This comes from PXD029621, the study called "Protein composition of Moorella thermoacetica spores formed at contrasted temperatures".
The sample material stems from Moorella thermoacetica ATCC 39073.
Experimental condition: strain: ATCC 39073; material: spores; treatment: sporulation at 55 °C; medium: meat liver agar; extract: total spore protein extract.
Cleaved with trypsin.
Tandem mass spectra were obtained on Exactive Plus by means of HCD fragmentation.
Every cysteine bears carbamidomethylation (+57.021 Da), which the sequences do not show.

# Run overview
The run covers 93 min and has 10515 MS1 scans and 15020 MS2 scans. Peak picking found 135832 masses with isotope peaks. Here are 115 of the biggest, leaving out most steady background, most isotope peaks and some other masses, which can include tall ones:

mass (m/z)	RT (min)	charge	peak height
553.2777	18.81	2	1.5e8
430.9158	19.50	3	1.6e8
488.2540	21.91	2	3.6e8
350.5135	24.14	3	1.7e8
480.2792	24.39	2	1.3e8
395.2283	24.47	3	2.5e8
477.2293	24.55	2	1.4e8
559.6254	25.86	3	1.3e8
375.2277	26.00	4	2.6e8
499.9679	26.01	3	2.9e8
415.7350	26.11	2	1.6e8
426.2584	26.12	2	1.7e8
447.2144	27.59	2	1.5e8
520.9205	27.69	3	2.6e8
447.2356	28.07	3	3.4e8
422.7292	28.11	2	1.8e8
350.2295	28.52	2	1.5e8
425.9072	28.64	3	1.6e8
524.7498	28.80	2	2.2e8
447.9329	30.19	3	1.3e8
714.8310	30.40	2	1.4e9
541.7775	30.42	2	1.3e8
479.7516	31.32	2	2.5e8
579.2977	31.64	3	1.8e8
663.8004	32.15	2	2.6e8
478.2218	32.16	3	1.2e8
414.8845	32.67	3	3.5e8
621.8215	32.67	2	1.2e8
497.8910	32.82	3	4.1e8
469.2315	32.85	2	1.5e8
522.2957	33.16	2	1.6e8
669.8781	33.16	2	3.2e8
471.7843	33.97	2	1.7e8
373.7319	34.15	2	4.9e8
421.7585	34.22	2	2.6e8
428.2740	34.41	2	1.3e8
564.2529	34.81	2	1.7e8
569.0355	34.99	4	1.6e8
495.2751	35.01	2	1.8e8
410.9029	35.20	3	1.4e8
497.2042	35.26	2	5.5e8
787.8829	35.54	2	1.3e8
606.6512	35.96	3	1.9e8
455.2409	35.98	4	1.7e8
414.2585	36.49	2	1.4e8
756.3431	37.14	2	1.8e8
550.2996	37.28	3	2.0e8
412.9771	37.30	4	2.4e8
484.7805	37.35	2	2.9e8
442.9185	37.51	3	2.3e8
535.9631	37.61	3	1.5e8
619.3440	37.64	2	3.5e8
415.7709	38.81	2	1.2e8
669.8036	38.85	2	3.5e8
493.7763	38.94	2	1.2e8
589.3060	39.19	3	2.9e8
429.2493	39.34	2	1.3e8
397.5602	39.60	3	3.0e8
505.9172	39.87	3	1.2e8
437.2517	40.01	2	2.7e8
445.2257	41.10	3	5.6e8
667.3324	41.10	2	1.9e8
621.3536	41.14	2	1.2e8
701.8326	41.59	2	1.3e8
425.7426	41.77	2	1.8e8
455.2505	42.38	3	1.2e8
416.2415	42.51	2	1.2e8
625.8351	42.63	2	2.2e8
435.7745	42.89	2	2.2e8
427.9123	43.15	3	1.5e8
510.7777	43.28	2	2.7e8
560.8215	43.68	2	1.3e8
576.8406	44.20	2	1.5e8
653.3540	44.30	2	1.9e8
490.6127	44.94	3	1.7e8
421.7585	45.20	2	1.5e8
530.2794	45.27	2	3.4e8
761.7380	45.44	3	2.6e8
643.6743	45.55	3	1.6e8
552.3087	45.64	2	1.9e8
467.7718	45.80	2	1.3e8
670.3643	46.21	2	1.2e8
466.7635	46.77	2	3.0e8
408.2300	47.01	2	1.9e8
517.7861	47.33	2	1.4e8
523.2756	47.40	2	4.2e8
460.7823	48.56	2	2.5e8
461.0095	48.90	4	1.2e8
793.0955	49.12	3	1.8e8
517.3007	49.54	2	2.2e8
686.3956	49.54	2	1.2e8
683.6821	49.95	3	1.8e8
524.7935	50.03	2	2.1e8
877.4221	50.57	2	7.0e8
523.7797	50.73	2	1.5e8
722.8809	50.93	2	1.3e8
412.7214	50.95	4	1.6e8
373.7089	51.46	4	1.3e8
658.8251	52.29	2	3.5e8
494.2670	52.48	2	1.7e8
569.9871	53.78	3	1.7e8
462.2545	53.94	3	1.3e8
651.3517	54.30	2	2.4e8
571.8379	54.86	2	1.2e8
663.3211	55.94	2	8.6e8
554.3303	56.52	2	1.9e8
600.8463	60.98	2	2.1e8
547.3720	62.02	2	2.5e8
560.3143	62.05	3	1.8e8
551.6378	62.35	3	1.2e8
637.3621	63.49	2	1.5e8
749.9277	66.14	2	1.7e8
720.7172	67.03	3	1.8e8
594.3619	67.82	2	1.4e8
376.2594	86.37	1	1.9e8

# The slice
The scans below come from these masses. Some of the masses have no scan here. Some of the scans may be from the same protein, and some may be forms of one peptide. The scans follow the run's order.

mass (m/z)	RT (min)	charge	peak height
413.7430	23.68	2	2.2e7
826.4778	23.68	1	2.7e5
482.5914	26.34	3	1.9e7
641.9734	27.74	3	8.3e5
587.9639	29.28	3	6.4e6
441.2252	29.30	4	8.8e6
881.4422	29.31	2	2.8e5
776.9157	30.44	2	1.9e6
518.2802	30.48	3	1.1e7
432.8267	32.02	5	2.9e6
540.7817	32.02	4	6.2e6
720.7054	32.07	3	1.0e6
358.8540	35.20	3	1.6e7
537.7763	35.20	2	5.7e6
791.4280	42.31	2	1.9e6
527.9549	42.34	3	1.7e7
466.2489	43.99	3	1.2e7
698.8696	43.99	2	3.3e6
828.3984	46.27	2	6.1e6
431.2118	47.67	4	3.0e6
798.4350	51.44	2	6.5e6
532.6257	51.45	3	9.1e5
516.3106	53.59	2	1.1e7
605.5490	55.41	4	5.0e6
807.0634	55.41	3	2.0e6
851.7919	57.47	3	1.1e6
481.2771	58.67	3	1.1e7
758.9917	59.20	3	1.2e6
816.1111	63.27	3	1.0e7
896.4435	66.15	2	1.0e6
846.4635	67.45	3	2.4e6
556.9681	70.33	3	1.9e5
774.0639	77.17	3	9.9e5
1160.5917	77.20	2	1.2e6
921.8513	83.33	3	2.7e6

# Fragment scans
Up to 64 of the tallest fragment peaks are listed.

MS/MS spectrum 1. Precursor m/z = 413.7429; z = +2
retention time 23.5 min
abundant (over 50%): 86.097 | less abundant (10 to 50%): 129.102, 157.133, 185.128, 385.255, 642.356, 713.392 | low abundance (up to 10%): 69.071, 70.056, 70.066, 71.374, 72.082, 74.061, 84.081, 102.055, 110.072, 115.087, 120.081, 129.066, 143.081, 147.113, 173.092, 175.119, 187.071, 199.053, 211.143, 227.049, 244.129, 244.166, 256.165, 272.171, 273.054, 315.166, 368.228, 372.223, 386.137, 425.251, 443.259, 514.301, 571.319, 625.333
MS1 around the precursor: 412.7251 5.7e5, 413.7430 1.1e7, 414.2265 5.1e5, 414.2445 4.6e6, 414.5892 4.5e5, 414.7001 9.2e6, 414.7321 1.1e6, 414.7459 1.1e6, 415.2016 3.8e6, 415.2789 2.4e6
Candidate: IAAGEPLR
Posterior probability: 0.99
Protein: Biotin carboxylase (Moth_1524, Q2RIA6)
Annotated peaks:
70.066 → imm(P)
86.097 → imm(L/I)
102.055 → imm(E)
115.087 → internal-AA-CO
129.066 → internal-AG
143.081 → internal-AA
157.133 → a2
175.119 → y1
185.128 → b2
187.071 → internal-GE
211.143 → internal-PL
256.165 → b3
368.228 → y3-NH3
385.255 → y3
514.301 → y4
571.319 → y5
625.333 → y6-NH3
642.356 → y6
713.392 → y7

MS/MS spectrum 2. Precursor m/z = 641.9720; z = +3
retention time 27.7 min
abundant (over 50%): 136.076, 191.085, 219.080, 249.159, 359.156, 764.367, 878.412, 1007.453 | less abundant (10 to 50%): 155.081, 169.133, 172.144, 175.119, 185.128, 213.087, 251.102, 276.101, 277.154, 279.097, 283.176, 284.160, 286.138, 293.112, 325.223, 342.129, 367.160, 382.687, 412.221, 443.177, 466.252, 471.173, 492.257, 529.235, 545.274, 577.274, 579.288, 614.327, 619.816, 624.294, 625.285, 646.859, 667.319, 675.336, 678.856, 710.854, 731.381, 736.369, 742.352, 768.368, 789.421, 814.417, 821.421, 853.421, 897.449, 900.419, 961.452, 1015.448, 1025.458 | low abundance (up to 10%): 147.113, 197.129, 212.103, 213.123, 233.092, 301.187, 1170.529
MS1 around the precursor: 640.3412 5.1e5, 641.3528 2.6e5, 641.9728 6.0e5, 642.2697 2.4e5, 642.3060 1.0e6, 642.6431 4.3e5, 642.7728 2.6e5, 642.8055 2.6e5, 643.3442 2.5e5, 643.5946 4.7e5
Candidate: no peptide assigned

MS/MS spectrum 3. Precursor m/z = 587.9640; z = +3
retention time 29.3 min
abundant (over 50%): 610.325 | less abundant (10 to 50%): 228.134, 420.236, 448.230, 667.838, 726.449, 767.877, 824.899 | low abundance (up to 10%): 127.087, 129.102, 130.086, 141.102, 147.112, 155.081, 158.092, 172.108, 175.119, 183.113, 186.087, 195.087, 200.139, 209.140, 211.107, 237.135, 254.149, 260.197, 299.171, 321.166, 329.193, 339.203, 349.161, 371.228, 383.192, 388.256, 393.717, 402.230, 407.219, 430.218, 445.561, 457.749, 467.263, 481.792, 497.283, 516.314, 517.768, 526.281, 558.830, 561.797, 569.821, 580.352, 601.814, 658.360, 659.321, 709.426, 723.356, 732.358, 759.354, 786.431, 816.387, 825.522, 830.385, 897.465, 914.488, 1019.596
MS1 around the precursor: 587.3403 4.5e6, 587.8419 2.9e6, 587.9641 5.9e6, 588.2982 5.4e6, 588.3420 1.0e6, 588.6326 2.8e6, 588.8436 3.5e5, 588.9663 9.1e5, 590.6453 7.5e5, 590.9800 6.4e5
Candidate: INAEDPAHNFRPAPGR
Posterior probability: 0.99
Protein: Biotin carboxylase (Moth_1524, Q2RIA6)
Annotated peaks:
158.092 → y1-NH3
175.119 → y1
186.087 → internal-NA
200.139 → a2
211.107 → b2-NH3
228.134 → b2
299.171 → b3
329.193 → y3
457.749 → y8^2
497.283 → y5
517.768 → y9-NH3^2
526.281 → y9^2
561.797 → y10^2
601.814 → y11-NH3^2
610.325 → y11^2
659.321 → y12-NH3^2
667.838 → y12^2
723.356 → y13-H2O^2
732.358 → y13^2
767.877 → y14^2
816.387 → y15-NH3^2
824.899 → y15^2
830.385 → b8-H2O
897.465 → y8-NH3
914.488 → y8
Likely interfering peptide: GPGHVPLQQLK (2+), giving y1 147.112, b2 155.081, y2 260.197, b4 349.161, y3 388.256, b5 448.230, y4 516.314, y6 726.449, y7 825.522, y9 1019.596

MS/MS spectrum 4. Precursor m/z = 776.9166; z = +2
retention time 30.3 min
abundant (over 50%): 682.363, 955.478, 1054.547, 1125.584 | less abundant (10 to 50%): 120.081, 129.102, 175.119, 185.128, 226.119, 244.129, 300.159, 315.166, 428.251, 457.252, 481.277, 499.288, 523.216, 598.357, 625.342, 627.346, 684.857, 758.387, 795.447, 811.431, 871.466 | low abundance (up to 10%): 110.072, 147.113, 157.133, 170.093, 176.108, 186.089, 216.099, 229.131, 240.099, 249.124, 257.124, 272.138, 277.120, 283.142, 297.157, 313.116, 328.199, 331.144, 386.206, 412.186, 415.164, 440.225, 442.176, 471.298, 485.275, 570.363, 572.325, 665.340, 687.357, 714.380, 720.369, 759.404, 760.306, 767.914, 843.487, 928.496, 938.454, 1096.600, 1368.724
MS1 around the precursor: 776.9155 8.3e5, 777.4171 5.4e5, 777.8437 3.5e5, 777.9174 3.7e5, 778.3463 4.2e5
Candidate: LADKAVCIGPAPANR
Posterior probability: 0.99
Protein: Biotin carboxylase (Moth_1524, Q2RIA6)
Annotated peaks:
157.133 → a2
175.119 → y1
185.128 → b2
186.089 → internal-AN
226.119 → internal-GPA
244.129 → internal-DK
272.138 → y2-NH3
283.142 → internal-PAN
300.159 → b3
315.166 → internal-ADK
331.144 → internal-AVC
386.206 → internal-ADKA
428.251 → b4
440.225 → y4-NH3
457.252 → y4
481.277 → b5-H2O
499.288 → b5
570.363 → a6
598.357 → b6
625.342 → y6
627.346 → y12^2
665.340 → y7-NH3
682.363 → y7
684.857 → y13^2
720.369 → y14^2
758.387 → b7
767.914 → parent-H2O^2
795.447 → y8
871.466 → b8
928.496 → b9
938.454 → y9-NH3
955.478 → y9
1054.547 → y10
1125.584 → y11

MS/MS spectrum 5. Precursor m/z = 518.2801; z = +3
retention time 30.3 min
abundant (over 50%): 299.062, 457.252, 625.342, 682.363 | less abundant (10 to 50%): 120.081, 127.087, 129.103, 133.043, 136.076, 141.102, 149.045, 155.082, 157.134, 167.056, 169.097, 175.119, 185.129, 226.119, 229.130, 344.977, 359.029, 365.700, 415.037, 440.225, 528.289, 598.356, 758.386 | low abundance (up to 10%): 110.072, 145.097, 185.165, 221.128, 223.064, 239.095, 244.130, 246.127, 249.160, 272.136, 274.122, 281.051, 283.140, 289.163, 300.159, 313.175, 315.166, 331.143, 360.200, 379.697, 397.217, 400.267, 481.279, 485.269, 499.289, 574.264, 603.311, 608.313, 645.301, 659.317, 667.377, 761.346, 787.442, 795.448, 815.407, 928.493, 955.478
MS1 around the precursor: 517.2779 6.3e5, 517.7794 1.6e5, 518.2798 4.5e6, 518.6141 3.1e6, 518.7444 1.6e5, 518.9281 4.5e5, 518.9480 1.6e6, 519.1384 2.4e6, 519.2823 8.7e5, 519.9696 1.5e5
Same neutral mass as scan 4, in a different charge state and at about the same time. Shared peaks include that scan's b7, b9, y1, y4, y6, y7, y8 and y9.
Candidate: LADKAVCIGPAPANR
Posterior probability: 0.99
Protein: Biotin carboxylase (Moth_1524, Q2RIA6)
Annotated peaks:
127.087 → internal-GP-CO
133.043 → imm(C(cam))
141.102 → internal-PA-CO
155.082 → internal-GP
157.134 → a2
169.097 → internal-PA
175.119 → y1
185.129 → b2
226.119 → internal-GPA
229.130 → y4^2
244.130 → internal-DK
246.127 → internal-CI-CO
272.136 → y2-NH3
274.122 → internal-CI
283.140 → internal-PAN
289.163 → y2
300.159 → b3
313.175 → y6^2
315.166 → internal-ADK
331.143 → internal-AVC
360.200 → y3
379.697 → b7^2
440.225 → y4-NH3
457.252 → y4
481.279 → b5-H2O
499.289 → b5
528.289 → y5
598.356 → b6
608.313 → y6-NH3
625.342 → y6
682.363 → y7
758.386 → b7
795.448 → y8
928.493 → b9
955.478 → y9

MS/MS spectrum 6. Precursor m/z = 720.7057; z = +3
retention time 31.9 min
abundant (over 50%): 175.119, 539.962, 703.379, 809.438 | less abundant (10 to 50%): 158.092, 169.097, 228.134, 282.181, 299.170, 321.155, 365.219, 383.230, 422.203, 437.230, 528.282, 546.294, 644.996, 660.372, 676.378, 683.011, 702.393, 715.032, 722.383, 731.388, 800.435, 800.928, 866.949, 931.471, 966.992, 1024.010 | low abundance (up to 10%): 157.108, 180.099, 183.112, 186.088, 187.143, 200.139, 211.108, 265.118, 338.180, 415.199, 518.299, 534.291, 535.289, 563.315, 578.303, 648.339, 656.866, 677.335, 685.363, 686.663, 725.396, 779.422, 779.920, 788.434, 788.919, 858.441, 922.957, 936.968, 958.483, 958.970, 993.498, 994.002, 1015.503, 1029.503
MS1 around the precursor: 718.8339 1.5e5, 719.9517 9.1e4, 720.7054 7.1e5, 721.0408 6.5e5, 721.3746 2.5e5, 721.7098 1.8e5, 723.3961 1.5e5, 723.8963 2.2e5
Against scan 3, this peptide measures about 398.23 Da heavier. Recurring here: that scan's b2, b3 and y1. Shifted by that mass, divided by the ion's charge: scan 3's y8^2 to 656.866 (y11^2 here), y9^2 to 725.396 (y12^2 here), y11^2 to 809.438 (y14^2 here), y12^2 to 866.949 (y15^2 here), y13^2 to 931.471 (y16^2 here).
Candidate: INAEDPAHNFRPAPGRIER
Posterior probability: 0.90
Protein: Biotin carboxylase (Moth_1524, Q2RIA6)
Annotated peaks:
157.108 → y1-H2O
158.092 → y1-NH3
175.119 → y1
200.139 → a2
211.108 → b2-NH3
228.134 → b2
299.170 → b3
644.996 → y17^3
656.866 → y11^2
683.011 → y18^3
715.032 → parent-NH3^3
725.396 → y12^2
800.435 → y14-H2O^2
800.928 → y14-NH3^2
809.438 → y14^2
858.441 → y15-NH3^2
866.949 → y15^2
922.957 → y16-NH3^2
931.471 → y16^2
958.483 → y17-NH3^2
966.992 → y17^2
993.498 → b18^2
994.002 → b18^2 iso1
1015.503 → y18-NH3^2
1024.010 → y18^2

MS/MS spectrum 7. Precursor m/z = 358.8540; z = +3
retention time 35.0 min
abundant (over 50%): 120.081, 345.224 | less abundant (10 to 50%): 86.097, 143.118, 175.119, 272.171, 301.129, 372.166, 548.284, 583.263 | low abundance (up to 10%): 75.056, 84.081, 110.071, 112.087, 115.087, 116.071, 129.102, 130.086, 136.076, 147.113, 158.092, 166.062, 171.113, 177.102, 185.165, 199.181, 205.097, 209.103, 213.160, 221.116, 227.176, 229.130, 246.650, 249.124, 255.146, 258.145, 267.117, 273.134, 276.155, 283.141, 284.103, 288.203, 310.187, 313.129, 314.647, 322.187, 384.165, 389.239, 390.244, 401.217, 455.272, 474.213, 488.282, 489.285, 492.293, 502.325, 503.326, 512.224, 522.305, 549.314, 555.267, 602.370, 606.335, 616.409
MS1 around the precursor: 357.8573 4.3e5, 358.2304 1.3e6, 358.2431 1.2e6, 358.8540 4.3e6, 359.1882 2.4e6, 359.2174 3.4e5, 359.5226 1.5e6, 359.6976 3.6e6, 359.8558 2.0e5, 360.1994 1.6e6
Candidate: YHAPGGFGIR
Posterior probability: 0.99
Protein: Biotin carboxylase (Moth_1524, Q2RIA6)
Annotated peaks:
86.097 → imm(L/I)
110.071 → imm(H)
112.087 → imm(R-NH3)
120.081 → imm(F)
136.076 → imm(Y)
143.118 → internal-GI-CO
158.092 → y1-NH3
171.113 → internal-GI
175.119 → y1
177.102 → internal-GF-CO
205.097 → internal-GF
209.103 → internal-HA
246.650 → y4^2
273.134 → a2
283.141 → internal-APGG
288.203 → y2
301.129 → b2
345.224 → y3
372.166 → b3
492.293 → y4
549.314 → y5
555.267 → a6
583.263 → b6
606.335 → y6

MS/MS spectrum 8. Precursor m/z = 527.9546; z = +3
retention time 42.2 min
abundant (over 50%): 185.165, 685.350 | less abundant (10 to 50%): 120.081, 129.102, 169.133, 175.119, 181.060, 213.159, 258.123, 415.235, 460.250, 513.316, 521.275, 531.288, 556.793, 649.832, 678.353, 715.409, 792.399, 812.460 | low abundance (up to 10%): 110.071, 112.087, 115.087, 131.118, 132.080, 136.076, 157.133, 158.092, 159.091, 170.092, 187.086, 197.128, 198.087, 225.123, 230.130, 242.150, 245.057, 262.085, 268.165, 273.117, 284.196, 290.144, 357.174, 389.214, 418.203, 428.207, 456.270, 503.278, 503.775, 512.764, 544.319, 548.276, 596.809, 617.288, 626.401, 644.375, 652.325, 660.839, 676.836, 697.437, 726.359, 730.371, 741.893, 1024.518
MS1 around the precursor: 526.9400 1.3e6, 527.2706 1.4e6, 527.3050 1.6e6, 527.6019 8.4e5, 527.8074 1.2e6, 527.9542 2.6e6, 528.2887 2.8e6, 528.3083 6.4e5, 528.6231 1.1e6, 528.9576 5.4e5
Candidate: VIAWAPDREAAINR
Posterior probability: 0.99
Protein: Biotin carboxylase (Moth_1524, Q2RIA6)
Annotated peaks:
112.087 → imm(R-NH3)
158.092 → y1-NH3
159.091 → imm(W)
175.119 → y1
185.165 → a2
213.159 → b2
230.130 → internal-AW-CO
258.123 → internal-AW
284.196 → b3
415.235 → y7^2
512.764 → y9-NH3^2
521.275 → y9^2
544.319 → y5
548.276 → y10-NH3^2
556.793 → y10^2
649.832 → y11^2
676.836 → y12-NH3^2
685.350 → y12^2
741.893 → y13^2
1024.518 → y9-NH3
Likely interfering peptide: GDKILNM[Oxidation]NFAAVDR (3+), giving y2 290.144, y3 389.214, y4 460.250, y5 531.288, y6 678.353, y7 792.399

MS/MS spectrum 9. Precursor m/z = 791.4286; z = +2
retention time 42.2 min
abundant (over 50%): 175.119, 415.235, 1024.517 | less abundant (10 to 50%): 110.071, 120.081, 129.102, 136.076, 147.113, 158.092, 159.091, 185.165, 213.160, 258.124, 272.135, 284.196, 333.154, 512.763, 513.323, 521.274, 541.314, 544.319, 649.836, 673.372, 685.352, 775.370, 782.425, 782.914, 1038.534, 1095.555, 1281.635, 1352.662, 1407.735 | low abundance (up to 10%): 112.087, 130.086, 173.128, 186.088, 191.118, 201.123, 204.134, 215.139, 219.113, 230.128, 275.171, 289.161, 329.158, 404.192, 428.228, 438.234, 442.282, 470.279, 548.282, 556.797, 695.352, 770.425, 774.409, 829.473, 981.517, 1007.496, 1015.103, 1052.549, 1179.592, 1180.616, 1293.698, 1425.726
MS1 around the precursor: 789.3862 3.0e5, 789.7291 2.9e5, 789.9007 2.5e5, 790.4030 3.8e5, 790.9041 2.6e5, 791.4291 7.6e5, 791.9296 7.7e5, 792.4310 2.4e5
The same neutral mass as scan 8, at another charge and at about the same time. Shared peaks include that scan's b3, y1, y5, y7^2, y9^2, y10^2, y11^2 and y12^2.
Candidate: VIAWAPDREAAINR
Posterior probability: 0.99
Protein: Biotin carboxylase (Moth_1524, Q2RIA6)
Annotated peaks:
112.087 → imm(R-NH3)
158.092 → y1-NH3
159.091 → imm(W)
175.119 → y1
185.165 → a2
213.160 → b2
230.128 → internal-AW-CO
258.124 → internal-AW
272.135 → y2-NH3
284.196 → b3
289.161 → y2
329.158 → internal-AWA
415.235 → y7^2
428.228 → internal-REAA
442.282 → a4
470.279 → b4
512.763 → y9-NH3^2
521.274 → y9^2
541.314 → b5
544.319 → y5
548.282 → y10-NH3^2
556.797 → y10^2
649.836 → y11^2
673.372 → y6
685.352 → y12^2
782.425 → parent-H2O^2
782.914 → parent-NH3^2
829.473 → y7
1024.517 → y9-NH3
1038.534 → b9
1095.555 → y10-NH3
1180.616 → b11
1281.635 → y11-NH3
1293.698 → b12
1352.662 → y12-NH3
1407.735 → b13

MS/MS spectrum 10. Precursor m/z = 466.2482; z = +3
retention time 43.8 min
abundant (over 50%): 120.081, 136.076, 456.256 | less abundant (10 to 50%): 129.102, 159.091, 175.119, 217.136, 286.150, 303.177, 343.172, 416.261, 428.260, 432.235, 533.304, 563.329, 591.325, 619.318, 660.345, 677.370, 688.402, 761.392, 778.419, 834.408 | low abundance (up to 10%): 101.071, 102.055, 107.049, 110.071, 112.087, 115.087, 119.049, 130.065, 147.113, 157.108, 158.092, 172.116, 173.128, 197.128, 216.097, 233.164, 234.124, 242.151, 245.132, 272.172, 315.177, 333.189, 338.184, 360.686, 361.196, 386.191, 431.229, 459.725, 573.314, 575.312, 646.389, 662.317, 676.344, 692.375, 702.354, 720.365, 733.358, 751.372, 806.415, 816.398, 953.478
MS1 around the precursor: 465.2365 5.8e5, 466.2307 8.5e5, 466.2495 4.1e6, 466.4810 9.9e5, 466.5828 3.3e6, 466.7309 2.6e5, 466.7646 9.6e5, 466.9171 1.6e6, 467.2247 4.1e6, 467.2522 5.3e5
Candidate: RGEIYTNFIQR
Posterior probability: 0.99
Protein: Biotin carboxylase (Moth_1524, Q2RIA6)
Annotated peaks:
101.071 → imm(Q)
102.055 → imm(E)
112.087 → imm(R-NH3)
120.081 → imm(F)
136.076 → imm(Y)
157.108 → y1-H2O
158.092 → y1-NH3
175.119 → y1
216.097 → internal-TN
242.151 → internal-IQ
286.150 → y2-NH3
303.177 → y2
315.177 → a3
343.172 → b3
360.686 → b6^2
416.261 → y3
428.260 → a4
456.256 → b4
563.329 → y4
591.325 → a5
619.318 → b5
660.345 → y5-NH3
677.370 → y5
692.375 → a6
702.354 → b6-H2O
720.365 → b6
761.392 → y6-NH3
778.419 → y6
806.415 → a7
816.398 → b7-H2O
834.408 → b7

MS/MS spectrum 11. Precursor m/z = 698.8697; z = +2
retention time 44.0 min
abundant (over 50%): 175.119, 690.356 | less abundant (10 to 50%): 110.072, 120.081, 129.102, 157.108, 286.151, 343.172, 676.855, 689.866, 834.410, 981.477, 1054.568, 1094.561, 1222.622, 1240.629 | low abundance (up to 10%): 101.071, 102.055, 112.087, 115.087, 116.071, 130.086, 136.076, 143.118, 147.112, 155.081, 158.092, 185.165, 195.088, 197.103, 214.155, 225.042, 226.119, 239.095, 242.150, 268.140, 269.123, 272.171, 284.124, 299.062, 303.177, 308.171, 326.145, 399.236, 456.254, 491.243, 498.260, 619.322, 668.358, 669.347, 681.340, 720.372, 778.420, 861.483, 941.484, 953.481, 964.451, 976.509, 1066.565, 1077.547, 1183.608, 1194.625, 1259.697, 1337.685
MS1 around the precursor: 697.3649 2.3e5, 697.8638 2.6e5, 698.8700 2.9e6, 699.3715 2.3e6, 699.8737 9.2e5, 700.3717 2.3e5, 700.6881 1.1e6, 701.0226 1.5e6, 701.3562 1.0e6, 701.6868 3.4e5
Same neutral mass as scan 10, in a different charge state and at about the same time. The peaks in common include scan 10's b3, b4, b5, b6, b7, y1, y2 and y6.
Candidate: RGEIYTNFIQR
Posterior probability: 0.99
Protein: Biotin carboxylase (Moth_1524, Q2RIA6)
Annotated peaks:
101.071 → imm(Q)
102.055 → imm(E)
112.087 → imm(R-NH3)
120.081 → imm(F)
136.076 → imm(Y)
157.108 → y1-H2O
158.092 → y1-NH3
175.119 → y1
197.103 → b2-NH3
214.155 → internal-IQ-CO
242.150 → internal-IQ
286.151 → y2-NH3
303.177 → y2
326.145 → b3-NH3
343.172 → b3
399.236 → y3-NH3
456.254 → b4
491.243 → b8^2
619.322 → b5
689.866 → parent-H2O^2
690.356 → parent-NH3^2
720.372 → b6
778.420 → y6
834.410 → b7
941.484 → y7
953.481 → a8
964.451 → b8-NH3
981.477 → b8
1054.568 → y8
1066.565 → a9
1094.561 → b9
1183.608 → y9
1194.625 → a10
1222.622 → b10
1240.629 → y10

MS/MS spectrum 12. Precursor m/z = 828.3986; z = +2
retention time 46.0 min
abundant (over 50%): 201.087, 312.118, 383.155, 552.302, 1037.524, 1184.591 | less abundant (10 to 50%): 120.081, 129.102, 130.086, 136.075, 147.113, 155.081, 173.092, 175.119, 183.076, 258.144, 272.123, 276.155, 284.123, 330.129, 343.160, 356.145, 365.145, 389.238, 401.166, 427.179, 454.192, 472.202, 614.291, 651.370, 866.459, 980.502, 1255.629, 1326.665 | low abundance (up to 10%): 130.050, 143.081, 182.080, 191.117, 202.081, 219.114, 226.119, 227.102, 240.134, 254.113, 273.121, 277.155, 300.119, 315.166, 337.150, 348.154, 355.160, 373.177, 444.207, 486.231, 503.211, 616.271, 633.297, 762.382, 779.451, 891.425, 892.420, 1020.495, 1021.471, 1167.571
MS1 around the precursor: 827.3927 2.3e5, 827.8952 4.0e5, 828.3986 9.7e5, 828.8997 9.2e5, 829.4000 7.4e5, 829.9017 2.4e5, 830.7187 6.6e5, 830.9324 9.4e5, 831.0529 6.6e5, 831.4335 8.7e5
Candidate: EAEAAFGNSQVYLEK
Posterior probability: 0.99
Protein: Biotin carboxylase (Moth_1524, Q2RIA6)
Annotated peaks:
120.081 → imm(F)
129.102 → y1-H2O
130.086 → y1-NH3
136.075 → imm(Y)
143.081 → internal-AA
147.113 → y1
173.092 → a2
183.076 → b2-H2O
191.117 → internal-AF-CO
201.087 → b2
202.081 → internal-NS
219.114 → internal-AF
254.113 → internal-AEA-H2O
258.144 → y2-H2O
272.123 → internal-AEA
276.155 → y2
277.155 → internal-YL
312.118 → b3-H2O
315.166 → internal-SQV
330.129 → b3
343.160 → internal-AEAA
383.155 → b4-H2O
389.238 → y3
401.166 → b4
444.207 → a5
454.192 → b5-H2O
472.202 → b5
552.302 → y4
651.370 → y5
866.459 → y7
980.502 → y8
1020.495 → y9-NH3
1037.524 → y9
1167.571 → y10-NH3
1184.591 → y10
1255.629 → y11
1326.665 → y12

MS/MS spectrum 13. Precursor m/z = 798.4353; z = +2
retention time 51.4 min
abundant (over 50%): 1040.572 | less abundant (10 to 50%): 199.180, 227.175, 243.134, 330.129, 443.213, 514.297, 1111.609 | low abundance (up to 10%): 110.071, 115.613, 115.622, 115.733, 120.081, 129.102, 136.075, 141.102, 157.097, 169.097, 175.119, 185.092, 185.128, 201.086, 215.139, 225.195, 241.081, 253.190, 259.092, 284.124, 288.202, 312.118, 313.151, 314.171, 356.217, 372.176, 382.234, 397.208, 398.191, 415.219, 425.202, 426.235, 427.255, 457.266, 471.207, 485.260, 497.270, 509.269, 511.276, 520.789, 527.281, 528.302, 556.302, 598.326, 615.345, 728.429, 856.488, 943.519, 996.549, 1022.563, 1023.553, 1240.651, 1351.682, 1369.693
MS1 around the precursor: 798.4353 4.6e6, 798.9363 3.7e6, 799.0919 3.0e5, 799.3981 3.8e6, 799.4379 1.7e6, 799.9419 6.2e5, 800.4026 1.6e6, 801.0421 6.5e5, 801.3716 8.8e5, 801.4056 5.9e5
Candidate: ILEEAPSGALTPELR
Posterior probability: 0.99
Protein: Biotin carboxylase (Moth_1524, Q2RIA6)
Annotated peaks:
141.102 → internal-AP-CO
157.097 → internal-PS-CO
169.097 → internal-AP
175.119 → y1
185.092 → internal-PS
185.128 → internal-AL
199.180 → a2
201.086 → internal-EA
215.139 → internal-LT
227.175 → b2
241.081 → internal-EE-H2O
243.134 → internal-LE
259.092 → internal-EE
288.202 → y2
312.118 → internal-EEA-H2O
313.151 → internal-APSG
330.129 → internal-EEA
356.217 → b3
372.176 → internal-LEE
426.235 → internal-PSGAL
443.213 → internal-LEEA
457.266 → a4
485.260 → b4
497.270 → y4-NH3
514.297 → y4
520.789 → y10^2
527.281 → internal-PSGALT
528.302 → a5
556.302 → b5
615.345 → y5
728.429 → y6
856.488 → y8
943.519 → y9
1022.563 → y10-H2O
1023.553 → y10-NH3
1040.572 → y10
1111.609 → y11
1240.651 → y12
1351.682 → y13-H2O
1369.693 → y13

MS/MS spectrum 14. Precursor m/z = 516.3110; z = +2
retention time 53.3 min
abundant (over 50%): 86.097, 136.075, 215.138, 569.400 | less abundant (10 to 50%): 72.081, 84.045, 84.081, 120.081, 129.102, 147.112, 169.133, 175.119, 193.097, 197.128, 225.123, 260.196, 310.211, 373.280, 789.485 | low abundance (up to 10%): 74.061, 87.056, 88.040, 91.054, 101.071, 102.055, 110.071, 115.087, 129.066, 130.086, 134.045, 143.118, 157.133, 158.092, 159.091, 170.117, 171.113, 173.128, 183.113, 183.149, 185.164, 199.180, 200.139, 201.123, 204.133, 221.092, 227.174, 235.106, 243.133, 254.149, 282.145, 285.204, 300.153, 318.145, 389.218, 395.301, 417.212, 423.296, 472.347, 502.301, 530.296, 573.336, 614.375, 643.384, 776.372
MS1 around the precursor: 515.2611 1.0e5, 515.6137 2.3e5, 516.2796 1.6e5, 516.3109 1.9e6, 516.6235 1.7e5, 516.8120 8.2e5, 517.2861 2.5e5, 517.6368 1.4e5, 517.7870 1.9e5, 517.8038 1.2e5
Candidate: EIGYPVLIK
Posterior probability: 0.99
Protein: Biotin carboxylase (Moth_1524, Q2RIA6)
Annotated peaks:
72.081 → imm(V)
84.045 → imm(E-H2O)
84.081 → imm(K-NH3)
86.097 → imm(L/I)
102.055 → a1
129.102 → y1-H2O
130.086 → y1-NH3
136.075 → imm(Y)
143.118 → internal-IG-CO
147.112 → y1
169.133 → internal-PV-CO
171.113 → internal-IG
193.097 → internal-GY-CO
197.128 → internal-PV
199.180 → internal-LI-CO
215.138 → a2
221.092 → internal-GY
225.123 → b2-H2O
227.174 → internal-LI
243.133 → b2
260.196 → y2
282.145 → b3-H2O
285.204 → y5^2
300.153 → b3
310.211 → internal-PVL
318.145 → internal-GYP
373.280 → y3
417.212 → internal-GYPV
423.296 → internal-PVLI
472.347 → y4
569.400 → y5
789.485 → y7

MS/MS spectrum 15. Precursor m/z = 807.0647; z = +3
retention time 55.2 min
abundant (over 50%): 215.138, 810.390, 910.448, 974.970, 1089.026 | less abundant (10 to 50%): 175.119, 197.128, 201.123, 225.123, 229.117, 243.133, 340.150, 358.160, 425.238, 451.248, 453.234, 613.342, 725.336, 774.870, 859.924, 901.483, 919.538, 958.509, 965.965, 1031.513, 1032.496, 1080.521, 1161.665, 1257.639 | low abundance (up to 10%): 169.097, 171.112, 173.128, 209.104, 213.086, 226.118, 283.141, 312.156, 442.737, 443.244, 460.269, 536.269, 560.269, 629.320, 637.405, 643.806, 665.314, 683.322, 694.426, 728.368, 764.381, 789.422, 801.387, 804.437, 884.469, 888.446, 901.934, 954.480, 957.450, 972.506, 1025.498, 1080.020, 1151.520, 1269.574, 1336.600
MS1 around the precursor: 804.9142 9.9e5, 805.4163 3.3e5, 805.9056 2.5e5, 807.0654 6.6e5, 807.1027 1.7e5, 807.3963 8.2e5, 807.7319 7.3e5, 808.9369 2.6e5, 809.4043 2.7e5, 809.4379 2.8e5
Candidate: ELDIETVAVYSEADRDSLHTR
Posterior probability: 0.99
Protein: Biotin carboxylase (Moth_1524, Q2RIA6)
Annotated peaks:
171.112 → internal-VA
173.128 → internal-TV-CO
175.119 → y1
201.123 → internal-TV
215.138 → a2
225.123 → b2-H2O
229.117 → internal-LD
243.133 → b2
340.150 → b3-H2O
358.160 → b3
442.737 → y7^2
453.234 → b4-H2O
613.342 → y5
643.806 → y11^2
683.322 → b6-H2O
725.336 → y12^2
728.368 → y6
774.870 → y13^2
801.387 → parent-NH3^3
810.390 → y14^2
859.924 → y15^2
884.469 → y7
901.934 → y16-NH3^2
910.448 → y16^2
965.965 → y17-H2O^2
974.970 → y17^2
1031.513 → y18^2
1080.020 → y19-H2O^2
1080.521 → y19-NH3^2
1089.026 → y19^2
1269.574 → y11-NH3

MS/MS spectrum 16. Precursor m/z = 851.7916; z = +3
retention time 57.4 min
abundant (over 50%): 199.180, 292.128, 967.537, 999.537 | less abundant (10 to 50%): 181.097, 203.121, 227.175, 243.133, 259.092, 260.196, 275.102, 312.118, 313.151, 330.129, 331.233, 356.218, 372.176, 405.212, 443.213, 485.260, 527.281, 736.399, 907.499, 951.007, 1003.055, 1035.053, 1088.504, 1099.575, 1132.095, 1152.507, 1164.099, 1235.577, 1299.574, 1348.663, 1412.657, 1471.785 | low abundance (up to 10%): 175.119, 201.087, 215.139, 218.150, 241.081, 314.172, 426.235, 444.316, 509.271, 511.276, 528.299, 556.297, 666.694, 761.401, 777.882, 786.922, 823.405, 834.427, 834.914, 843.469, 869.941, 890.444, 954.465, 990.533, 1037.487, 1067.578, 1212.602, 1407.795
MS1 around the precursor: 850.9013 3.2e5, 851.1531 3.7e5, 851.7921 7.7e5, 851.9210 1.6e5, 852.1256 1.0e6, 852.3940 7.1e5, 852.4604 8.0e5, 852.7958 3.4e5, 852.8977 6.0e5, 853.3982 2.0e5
Against scan 13, the neutral mass is about 957.50 Da heavier. Shared peaks include scan 13's b2, b3, b4 and b5. Moved by the same mass, divided by the ion's charge: scan 13's y4 to 1471.785 (y13 here), y10^2 to 999.537 (y19^2 here).
Candidate: ILEEAPSGALTPELRQEM[Oxidation]GALALK
Posterior probability: 0.99
Protein: Biotin carboxylase (Moth_1524, Q2RIA6)
Annotated peaks:
199.180 → a2
227.175 → b2
260.196 → y2
312.118 → internal-EEA-H2O
313.151 → internal-APSG
330.129 → internal-EEA
331.233 → y3
356.218 → b3
372.176 → internal-LEE
426.235 → internal-PSGAL
443.213 → internal-LEEA
444.316 → y4
485.260 → b4
527.281 → internal-PSGALT
528.299 → a5
556.297 → b5
736.399 → y13^2
786.922 → y14^2
843.469 → y15^2
907.499 → y17^2
951.007 → y18^2
967.537 → y19-CH4SO^2
990.533 → y19-H2O^2
999.537 → y19^2
1003.055 → y20-CH4SO^2
1035.053 → y20^2
1067.578 → y21-CH4SO^2
1099.575 → y21^2
1132.095 → y22-CH4SO^2
1164.099 → y22^2
1407.795 → y13-CH4SO
1471.785 → y13

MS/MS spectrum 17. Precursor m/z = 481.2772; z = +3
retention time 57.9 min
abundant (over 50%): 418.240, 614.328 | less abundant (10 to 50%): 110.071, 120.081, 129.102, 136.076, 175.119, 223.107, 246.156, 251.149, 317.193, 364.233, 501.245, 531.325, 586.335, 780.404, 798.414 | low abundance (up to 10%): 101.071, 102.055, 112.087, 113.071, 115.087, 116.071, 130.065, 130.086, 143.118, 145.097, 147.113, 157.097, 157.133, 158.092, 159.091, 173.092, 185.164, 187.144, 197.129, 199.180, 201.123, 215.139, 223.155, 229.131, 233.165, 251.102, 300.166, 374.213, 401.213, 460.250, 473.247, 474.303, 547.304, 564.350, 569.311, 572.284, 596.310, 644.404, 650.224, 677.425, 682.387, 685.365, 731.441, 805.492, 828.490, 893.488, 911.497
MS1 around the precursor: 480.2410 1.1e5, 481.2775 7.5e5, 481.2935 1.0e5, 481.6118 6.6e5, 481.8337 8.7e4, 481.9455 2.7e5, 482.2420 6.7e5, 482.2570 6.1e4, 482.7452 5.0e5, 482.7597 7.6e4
Candidate: SYLHIPSIITAAR
Posterior probability: 0.99
Protein: Biotin carboxylase (Moth_1524, Q2RIA6)
Annotated peaks:
110.071 → imm(H)
112.087 → imm(R-NH3)
136.076 → imm(Y)
145.097 → internal-TA-CO
158.092 → y1-NH3
173.092 → internal-TA
175.119 → y1
187.144 → internal-IT-CO
197.129 → internal-IT-H2O
201.123 → internal-SI
215.139 → internal-IT
223.107 → a2
223.155 → internal-LH-CO
229.131 → y2-NH3
246.156 → y2
251.102 → b2
251.149 → internal-LH
300.166 → y3-NH3
317.193 → y3
364.233 → internal-LHI
401.213 → y4-NH3
418.240 → y4
473.247 → a4
501.245 → b4
531.325 → y5
586.335 → a5
614.328 → b5
644.404 → y6
731.441 → y7
780.404 → b7-H2O
798.414 → b7
828.490 → y8
893.488 → b8-H2O
911.497 → b8

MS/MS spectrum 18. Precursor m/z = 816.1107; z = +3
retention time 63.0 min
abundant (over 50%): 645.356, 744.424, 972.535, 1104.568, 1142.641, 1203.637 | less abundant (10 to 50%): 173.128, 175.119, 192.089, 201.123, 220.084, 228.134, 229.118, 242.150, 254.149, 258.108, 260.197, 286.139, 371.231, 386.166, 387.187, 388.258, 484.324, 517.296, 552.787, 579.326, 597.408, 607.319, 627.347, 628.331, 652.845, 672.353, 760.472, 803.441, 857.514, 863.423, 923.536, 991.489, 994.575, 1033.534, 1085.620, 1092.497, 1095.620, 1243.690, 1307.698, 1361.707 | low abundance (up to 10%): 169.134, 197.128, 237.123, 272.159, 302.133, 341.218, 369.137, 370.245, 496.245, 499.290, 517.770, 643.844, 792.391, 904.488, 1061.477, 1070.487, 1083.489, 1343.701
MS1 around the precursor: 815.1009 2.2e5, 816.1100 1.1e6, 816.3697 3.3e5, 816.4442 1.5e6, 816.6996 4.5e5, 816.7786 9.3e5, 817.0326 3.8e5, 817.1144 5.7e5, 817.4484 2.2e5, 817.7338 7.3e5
Candidate: IQVEHPVTEAVTGIDLVQEQIK
Posterior probability: 0.99
Protein: Biotin carboxylase (Moth_1524, Q2RIA6)
Annotated peaks:
169.134 → internal-PV-CO
173.128 → internal-VT-CO
197.128 → internal-PV
201.123 → internal-VT
228.134 → internal-QV
229.118 → internal-VE
242.150 → b2
254.149 → internal-AVT-H2O
258.108 → internal-QE
260.197 → y2
272.159 → internal-AVT
286.139 → internal-GID
302.133 → internal-TEA
341.218 → b3
370.245 → y3-H2O
371.231 → y3-NH3
386.166 → internal-QEQ
387.187 → internal-TGID
388.258 → y3
499.290 → y4-H2O
517.296 → y4
552.787 → b10^2
579.326 → a5
607.319 → b5
627.347 → y5-H2O
628.331 → y5-NH3
643.844 → b12-H2O^2
645.356 → y5
652.845 → b12^2
672.353 → b13-H2O^2
744.424 → y6
803.441 → b7
857.514 → y7
904.488 → b8
972.535 → y8
1033.534 → b9
1085.620 → y9
1104.568 → b10
1142.641 → y10
1203.637 → b11
1243.690 → y11
1343.701 → b13-H2O
1361.707 → b13

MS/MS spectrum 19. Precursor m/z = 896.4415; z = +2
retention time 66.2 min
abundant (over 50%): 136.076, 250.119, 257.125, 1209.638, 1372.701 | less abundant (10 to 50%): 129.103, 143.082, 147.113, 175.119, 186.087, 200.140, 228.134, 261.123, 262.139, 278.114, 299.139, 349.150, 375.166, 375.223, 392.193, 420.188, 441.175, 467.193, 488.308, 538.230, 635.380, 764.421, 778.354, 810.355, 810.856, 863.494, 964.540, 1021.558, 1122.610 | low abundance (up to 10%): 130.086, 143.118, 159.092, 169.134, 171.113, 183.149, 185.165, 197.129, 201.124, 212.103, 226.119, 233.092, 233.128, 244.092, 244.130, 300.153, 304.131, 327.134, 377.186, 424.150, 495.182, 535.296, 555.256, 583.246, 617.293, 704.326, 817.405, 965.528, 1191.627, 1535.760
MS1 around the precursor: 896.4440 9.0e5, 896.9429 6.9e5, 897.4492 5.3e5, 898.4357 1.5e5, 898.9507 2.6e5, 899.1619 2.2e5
Candidate: AANYYSTGTVEFLLDK
Posterior probability: 0.99
Protein: Biotin carboxylase (Moth_1524, Q2RIA6)
Annotated peaks:
129.103 → y1-H2O
130.086 → y1-NH3
136.076 → imm(Y)
143.082 → b2
147.113 → y1
186.087 → internal-AN
201.124 → internal-TV
244.130 → y2-H2O
250.119 → internal-NY-CO
257.125 → b3
262.139 → y2
278.114 → internal-NY
299.139 → internal-YY-CO
327.134 → internal-YY
349.150 → internal-ANY
375.223 → y3
392.193 → a4
420.188 → b4
441.175 → internal-NYY
488.308 → y4
555.256 → a5
583.246 → b5
635.380 → y5
764.421 → y6
863.494 → y7
964.540 → y8
1021.558 → y9
1122.610 → y10
1191.627 → y11-H2O
1209.638 → y11
1372.701 → y12
1535.760 → y13

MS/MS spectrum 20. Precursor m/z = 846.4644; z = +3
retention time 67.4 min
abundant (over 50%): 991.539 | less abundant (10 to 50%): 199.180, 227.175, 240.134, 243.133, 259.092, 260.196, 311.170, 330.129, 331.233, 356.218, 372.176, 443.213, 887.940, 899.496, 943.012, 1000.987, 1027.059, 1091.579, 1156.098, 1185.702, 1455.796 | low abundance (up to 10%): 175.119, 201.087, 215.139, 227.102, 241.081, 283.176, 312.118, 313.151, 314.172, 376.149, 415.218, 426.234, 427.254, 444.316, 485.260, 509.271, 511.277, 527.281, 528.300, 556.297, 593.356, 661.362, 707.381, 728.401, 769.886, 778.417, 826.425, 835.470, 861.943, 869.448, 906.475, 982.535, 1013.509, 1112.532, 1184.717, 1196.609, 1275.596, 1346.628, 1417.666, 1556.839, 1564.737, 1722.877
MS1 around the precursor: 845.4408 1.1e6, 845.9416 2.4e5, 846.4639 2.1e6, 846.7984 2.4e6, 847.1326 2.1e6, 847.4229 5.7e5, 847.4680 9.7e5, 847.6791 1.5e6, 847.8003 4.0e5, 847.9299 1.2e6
Compared with scan 16, this peptide measures about 15.98 Da lighter. Recurring here: scan 16's b2, b3, b4, b5, y2, y3 and y4. Moved by the same mass, divided by the ion's charge: that scan's y13 to 1455.796, y13^2 to 728.401, y15^2 to 835.470, y17^2 to 899.496, y18^2 to 943.012.
Candidate: ILEEAPSGALTPELRQEMGALALK
Posterior probability: 0.90
Protein: Biotin carboxylase (Moth_1524, Q2RIA6)
Annotated peaks:
199.180 → a2
201.087 → internal-EA
215.139 → internal-LT
227.102 → internal-PE
227.175 → b2
241.081 → internal-EE-H2O
243.133 → internal-LE
259.092 → internal-EE
260.196 → y2
312.118 → internal-EEA-H2O
313.151 → internal-APSG
330.129 → internal-EEA
331.233 → y3
356.218 → b3
372.176 → internal-LEE
426.234 → internal-PSGAL
443.213 → internal-LEEA
444.316 → y4
485.260 → b4
527.281 → internal-PSGALT
528.300 → a5
556.297 → b5
728.401 → y13^2
835.470 → y15^2
899.496 → y17^2
943.012 → y18^2
982.535 → y19-H2O^2
991.539 → y19^2
1027.059 → y20^2
1091.579 → y21^2
1156.098 → y22^2
1455.796 → y13
1556.839 → y14

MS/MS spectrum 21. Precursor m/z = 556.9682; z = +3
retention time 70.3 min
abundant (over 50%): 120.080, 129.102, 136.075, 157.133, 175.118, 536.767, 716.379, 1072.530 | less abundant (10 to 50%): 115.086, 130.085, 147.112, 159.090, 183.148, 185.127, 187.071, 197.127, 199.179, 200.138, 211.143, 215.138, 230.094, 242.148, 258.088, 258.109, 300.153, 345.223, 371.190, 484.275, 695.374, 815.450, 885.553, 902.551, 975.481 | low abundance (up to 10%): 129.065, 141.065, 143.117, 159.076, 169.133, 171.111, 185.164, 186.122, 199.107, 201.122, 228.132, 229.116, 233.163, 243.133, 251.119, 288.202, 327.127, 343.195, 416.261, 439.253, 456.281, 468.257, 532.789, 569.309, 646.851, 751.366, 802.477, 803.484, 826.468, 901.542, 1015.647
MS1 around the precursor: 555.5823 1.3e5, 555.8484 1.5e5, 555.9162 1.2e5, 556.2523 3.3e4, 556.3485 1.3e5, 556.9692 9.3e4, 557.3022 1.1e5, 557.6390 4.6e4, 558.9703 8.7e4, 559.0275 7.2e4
Candidate: unidentified

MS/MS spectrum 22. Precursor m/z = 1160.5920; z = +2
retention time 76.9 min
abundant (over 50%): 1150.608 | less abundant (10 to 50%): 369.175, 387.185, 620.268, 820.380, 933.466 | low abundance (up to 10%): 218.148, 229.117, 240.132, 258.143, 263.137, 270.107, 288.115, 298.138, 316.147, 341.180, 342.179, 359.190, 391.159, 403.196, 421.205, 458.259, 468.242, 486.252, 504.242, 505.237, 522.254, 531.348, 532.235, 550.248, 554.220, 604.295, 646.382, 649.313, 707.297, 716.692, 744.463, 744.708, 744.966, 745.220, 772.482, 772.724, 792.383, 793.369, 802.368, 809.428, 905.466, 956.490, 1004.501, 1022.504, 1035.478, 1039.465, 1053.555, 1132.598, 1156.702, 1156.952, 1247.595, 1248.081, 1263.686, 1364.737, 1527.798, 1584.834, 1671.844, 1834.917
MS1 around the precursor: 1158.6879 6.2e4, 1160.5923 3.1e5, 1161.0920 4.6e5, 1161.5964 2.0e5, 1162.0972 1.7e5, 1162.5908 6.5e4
Candidate: VESAVYSGYTIPPFYDSLIAK
Posterior probability: 0.99
Protein: Biotin carboxylase (Moth_1524, Q2RIA6)
Annotated peaks:
218.148 → y2
229.117 → b2
240.132 → internal-SAV-H2O
258.143 → internal-SAV
263.137 → internal-VY
270.107 → internal-ESA-H2O
288.115 → internal-ESA
298.138 → b3-H2O
316.147 → b3
342.179 → internal-PPF
359.190 → a4
369.175 → b4-H2O
387.185 → b4
421.205 → internal-SAVY
458.259 → a5
468.242 → b5-H2O
486.252 → b5
505.237 → internal-PPFY
531.348 → y5
620.268 → internal-PPFYD
646.382 → y6
649.313 → b6
707.297 → internal-PPFYDS
793.369 → b8
809.428 → y7
956.490 → y8
1039.465 → b10-H2O
1053.555 → y9
1132.598 → y10-H2O
1150.608 → y10
1263.686 → y11
1364.737 → y12
1527.798 → y13
1584.834 → y14
1671.844 → y15
1834.917 → y16

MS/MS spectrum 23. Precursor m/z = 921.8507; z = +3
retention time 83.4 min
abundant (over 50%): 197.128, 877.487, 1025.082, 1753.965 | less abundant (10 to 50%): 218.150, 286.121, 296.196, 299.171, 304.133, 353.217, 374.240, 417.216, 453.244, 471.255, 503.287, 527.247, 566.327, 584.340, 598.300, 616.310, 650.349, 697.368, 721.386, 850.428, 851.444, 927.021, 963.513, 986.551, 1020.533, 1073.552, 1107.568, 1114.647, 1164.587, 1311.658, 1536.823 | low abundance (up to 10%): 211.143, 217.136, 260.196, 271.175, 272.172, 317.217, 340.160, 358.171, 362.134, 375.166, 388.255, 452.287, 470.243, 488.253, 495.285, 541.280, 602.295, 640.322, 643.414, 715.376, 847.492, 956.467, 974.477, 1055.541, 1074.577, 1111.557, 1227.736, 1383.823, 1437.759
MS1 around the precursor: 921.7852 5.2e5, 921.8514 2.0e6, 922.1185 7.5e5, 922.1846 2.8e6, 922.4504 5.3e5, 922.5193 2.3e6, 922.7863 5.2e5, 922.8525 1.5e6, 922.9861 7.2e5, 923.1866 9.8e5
Candidate: ATMIAAGVPVVPGSEGVIKDLDAALAVAK
Posterior probability: 0.99
Protein: Biotin carboxylase (Moth_1524, Q2RIA6)
Annotated peaks:
197.128 → internal-VP
218.150 → y2
286.121 → b3-H2O
296.196 → internal-VPV
299.171 → internal-AAGV
304.133 → b3
317.217 → y3
353.217 → internal-GVPV
388.255 → y4
417.216 → b4
470.243 → b5-H2O
488.253 → b5
527.247 → internal-PGSEGV
541.280 → b6-H2O
598.300 → b7-H2O
616.310 → b7
643.414 → y7
697.368 → b8-H2O
715.376 → b8
877.487 → y18^2
927.021 → y19^2
986.551 → y10
1025.082 → y21^2
1114.647 → y11
1227.736 → y12
1383.823 → y14
1536.823 → b17
1753.965 → y18

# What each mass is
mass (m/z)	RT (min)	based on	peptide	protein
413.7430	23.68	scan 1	IAAGEPLR	Biotin carboxylase (Q2RIA6)
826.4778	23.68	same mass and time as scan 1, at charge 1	IAAGEPLR	Biotin carboxylase (Q2RIA6)
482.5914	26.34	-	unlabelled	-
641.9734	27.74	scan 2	unlabelled	-
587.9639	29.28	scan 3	INAEDPAHNFRPAPGR	Biotin carboxylase (Q2RIA6)
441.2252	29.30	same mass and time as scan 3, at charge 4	INAEDPAHNFRPAPGR	Biotin carboxylase (Q2RIA6)
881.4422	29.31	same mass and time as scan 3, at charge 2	INAEDPAHNFRPAPGR	Biotin carboxylase (Q2RIA6)
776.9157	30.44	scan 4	LADKAVCIGPAPANR	Biotin carboxylase (Q2RIA6)
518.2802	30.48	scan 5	LADKAVCIGPAPANR	Biotin carboxylase (Q2RIA6)
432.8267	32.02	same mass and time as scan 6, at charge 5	INAEDPAHNFRPAPGRIER	Biotin carboxylase (Q2RIA6)
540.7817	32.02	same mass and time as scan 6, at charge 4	INAEDPAHNFRPAPGRIER	Biotin carboxylase (Q2RIA6)
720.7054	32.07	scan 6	INAEDPAHNFRPAPGRIER	Biotin carboxylase (Q2RIA6)
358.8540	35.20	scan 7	YHAPGGFGIR	Biotin carboxylase (Q2RIA6)
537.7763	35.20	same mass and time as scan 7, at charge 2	YHAPGGFGIR	Biotin carboxylase (Q2RIA6)
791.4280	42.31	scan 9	VIAWAPDREAAINR	Biotin carboxylase (Q2RIA6)
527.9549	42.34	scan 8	VIAWAPDREAAINR	Biotin carboxylase (Q2RIA6)
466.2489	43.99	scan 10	RGEIYTNFIQR	Biotin carboxylase (Q2RIA6)
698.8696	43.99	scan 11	RGEIYTNFIQR	Biotin carboxylase (Q2RIA6)
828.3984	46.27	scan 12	EAEAAFGNSQVYLEK	Biotin carboxylase (Q2RIA6)
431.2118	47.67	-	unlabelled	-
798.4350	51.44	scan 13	ILEEAPSGALTPELR	Biotin carboxylase (Q2RIA6)
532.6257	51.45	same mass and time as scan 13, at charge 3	ILEEAPSGALTPELR	Biotin carboxylase (Q2RIA6)
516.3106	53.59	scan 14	EIGYPVLIK	Biotin carboxylase (Q2RIA6)
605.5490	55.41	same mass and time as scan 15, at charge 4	ELDIETVAVYSEADRDSLHTR	Biotin carboxylase (Q2RIA6)
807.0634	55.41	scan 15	ELDIETVAVYSEADRDSLHTR	Biotin carboxylase (Q2RIA6)
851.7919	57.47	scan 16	ILEEAPSGALTPELRQEM[Oxidation]GALALK	Biotin carboxylase (Q2RIA6)
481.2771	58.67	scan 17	SYLHIPSIITAAR	Biotin carboxylase (Q2RIA6)
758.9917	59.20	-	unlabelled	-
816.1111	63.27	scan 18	IQVEHPVTEAVTGIDLVQEQIK	Biotin carboxylase (Q2RIA6)
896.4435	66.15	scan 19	AANYYSTGTVEFLLDK	Biotin carboxylase (Q2RIA6)
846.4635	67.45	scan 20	ILEEAPSGALTPELRQEMGALALK	Biotin carboxylase (Q2RIA6)
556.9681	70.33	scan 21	unlabelled	-
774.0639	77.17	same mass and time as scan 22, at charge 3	VESAVYSGYTIPPFYDSLIAK	Biotin carboxylase (Q2RIA6)
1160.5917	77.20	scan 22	VESAVYSGYTIPPFYDSLIAK	Biotin carboxylase (Q2RIA6)
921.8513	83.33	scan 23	ATMIAAGVPVVPGSEGVIKDLDAALAVAK	Biotin carboxylase (Q2RIA6)

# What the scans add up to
- Scans 1, 3, 4, 5, 6, 7, 8, 9, 10, 11, 12, 13, 14, 15, 16, 17, 18, 19, 20, 22 and 23: 17 peptides of Biotin carboxylase (Moth_1524, Q2RIA6). These scans cover residues 23-71, 121-158, 187-201, 238-261, 265-280, 293-322, 339-402 and 433-443 of its 448 residues.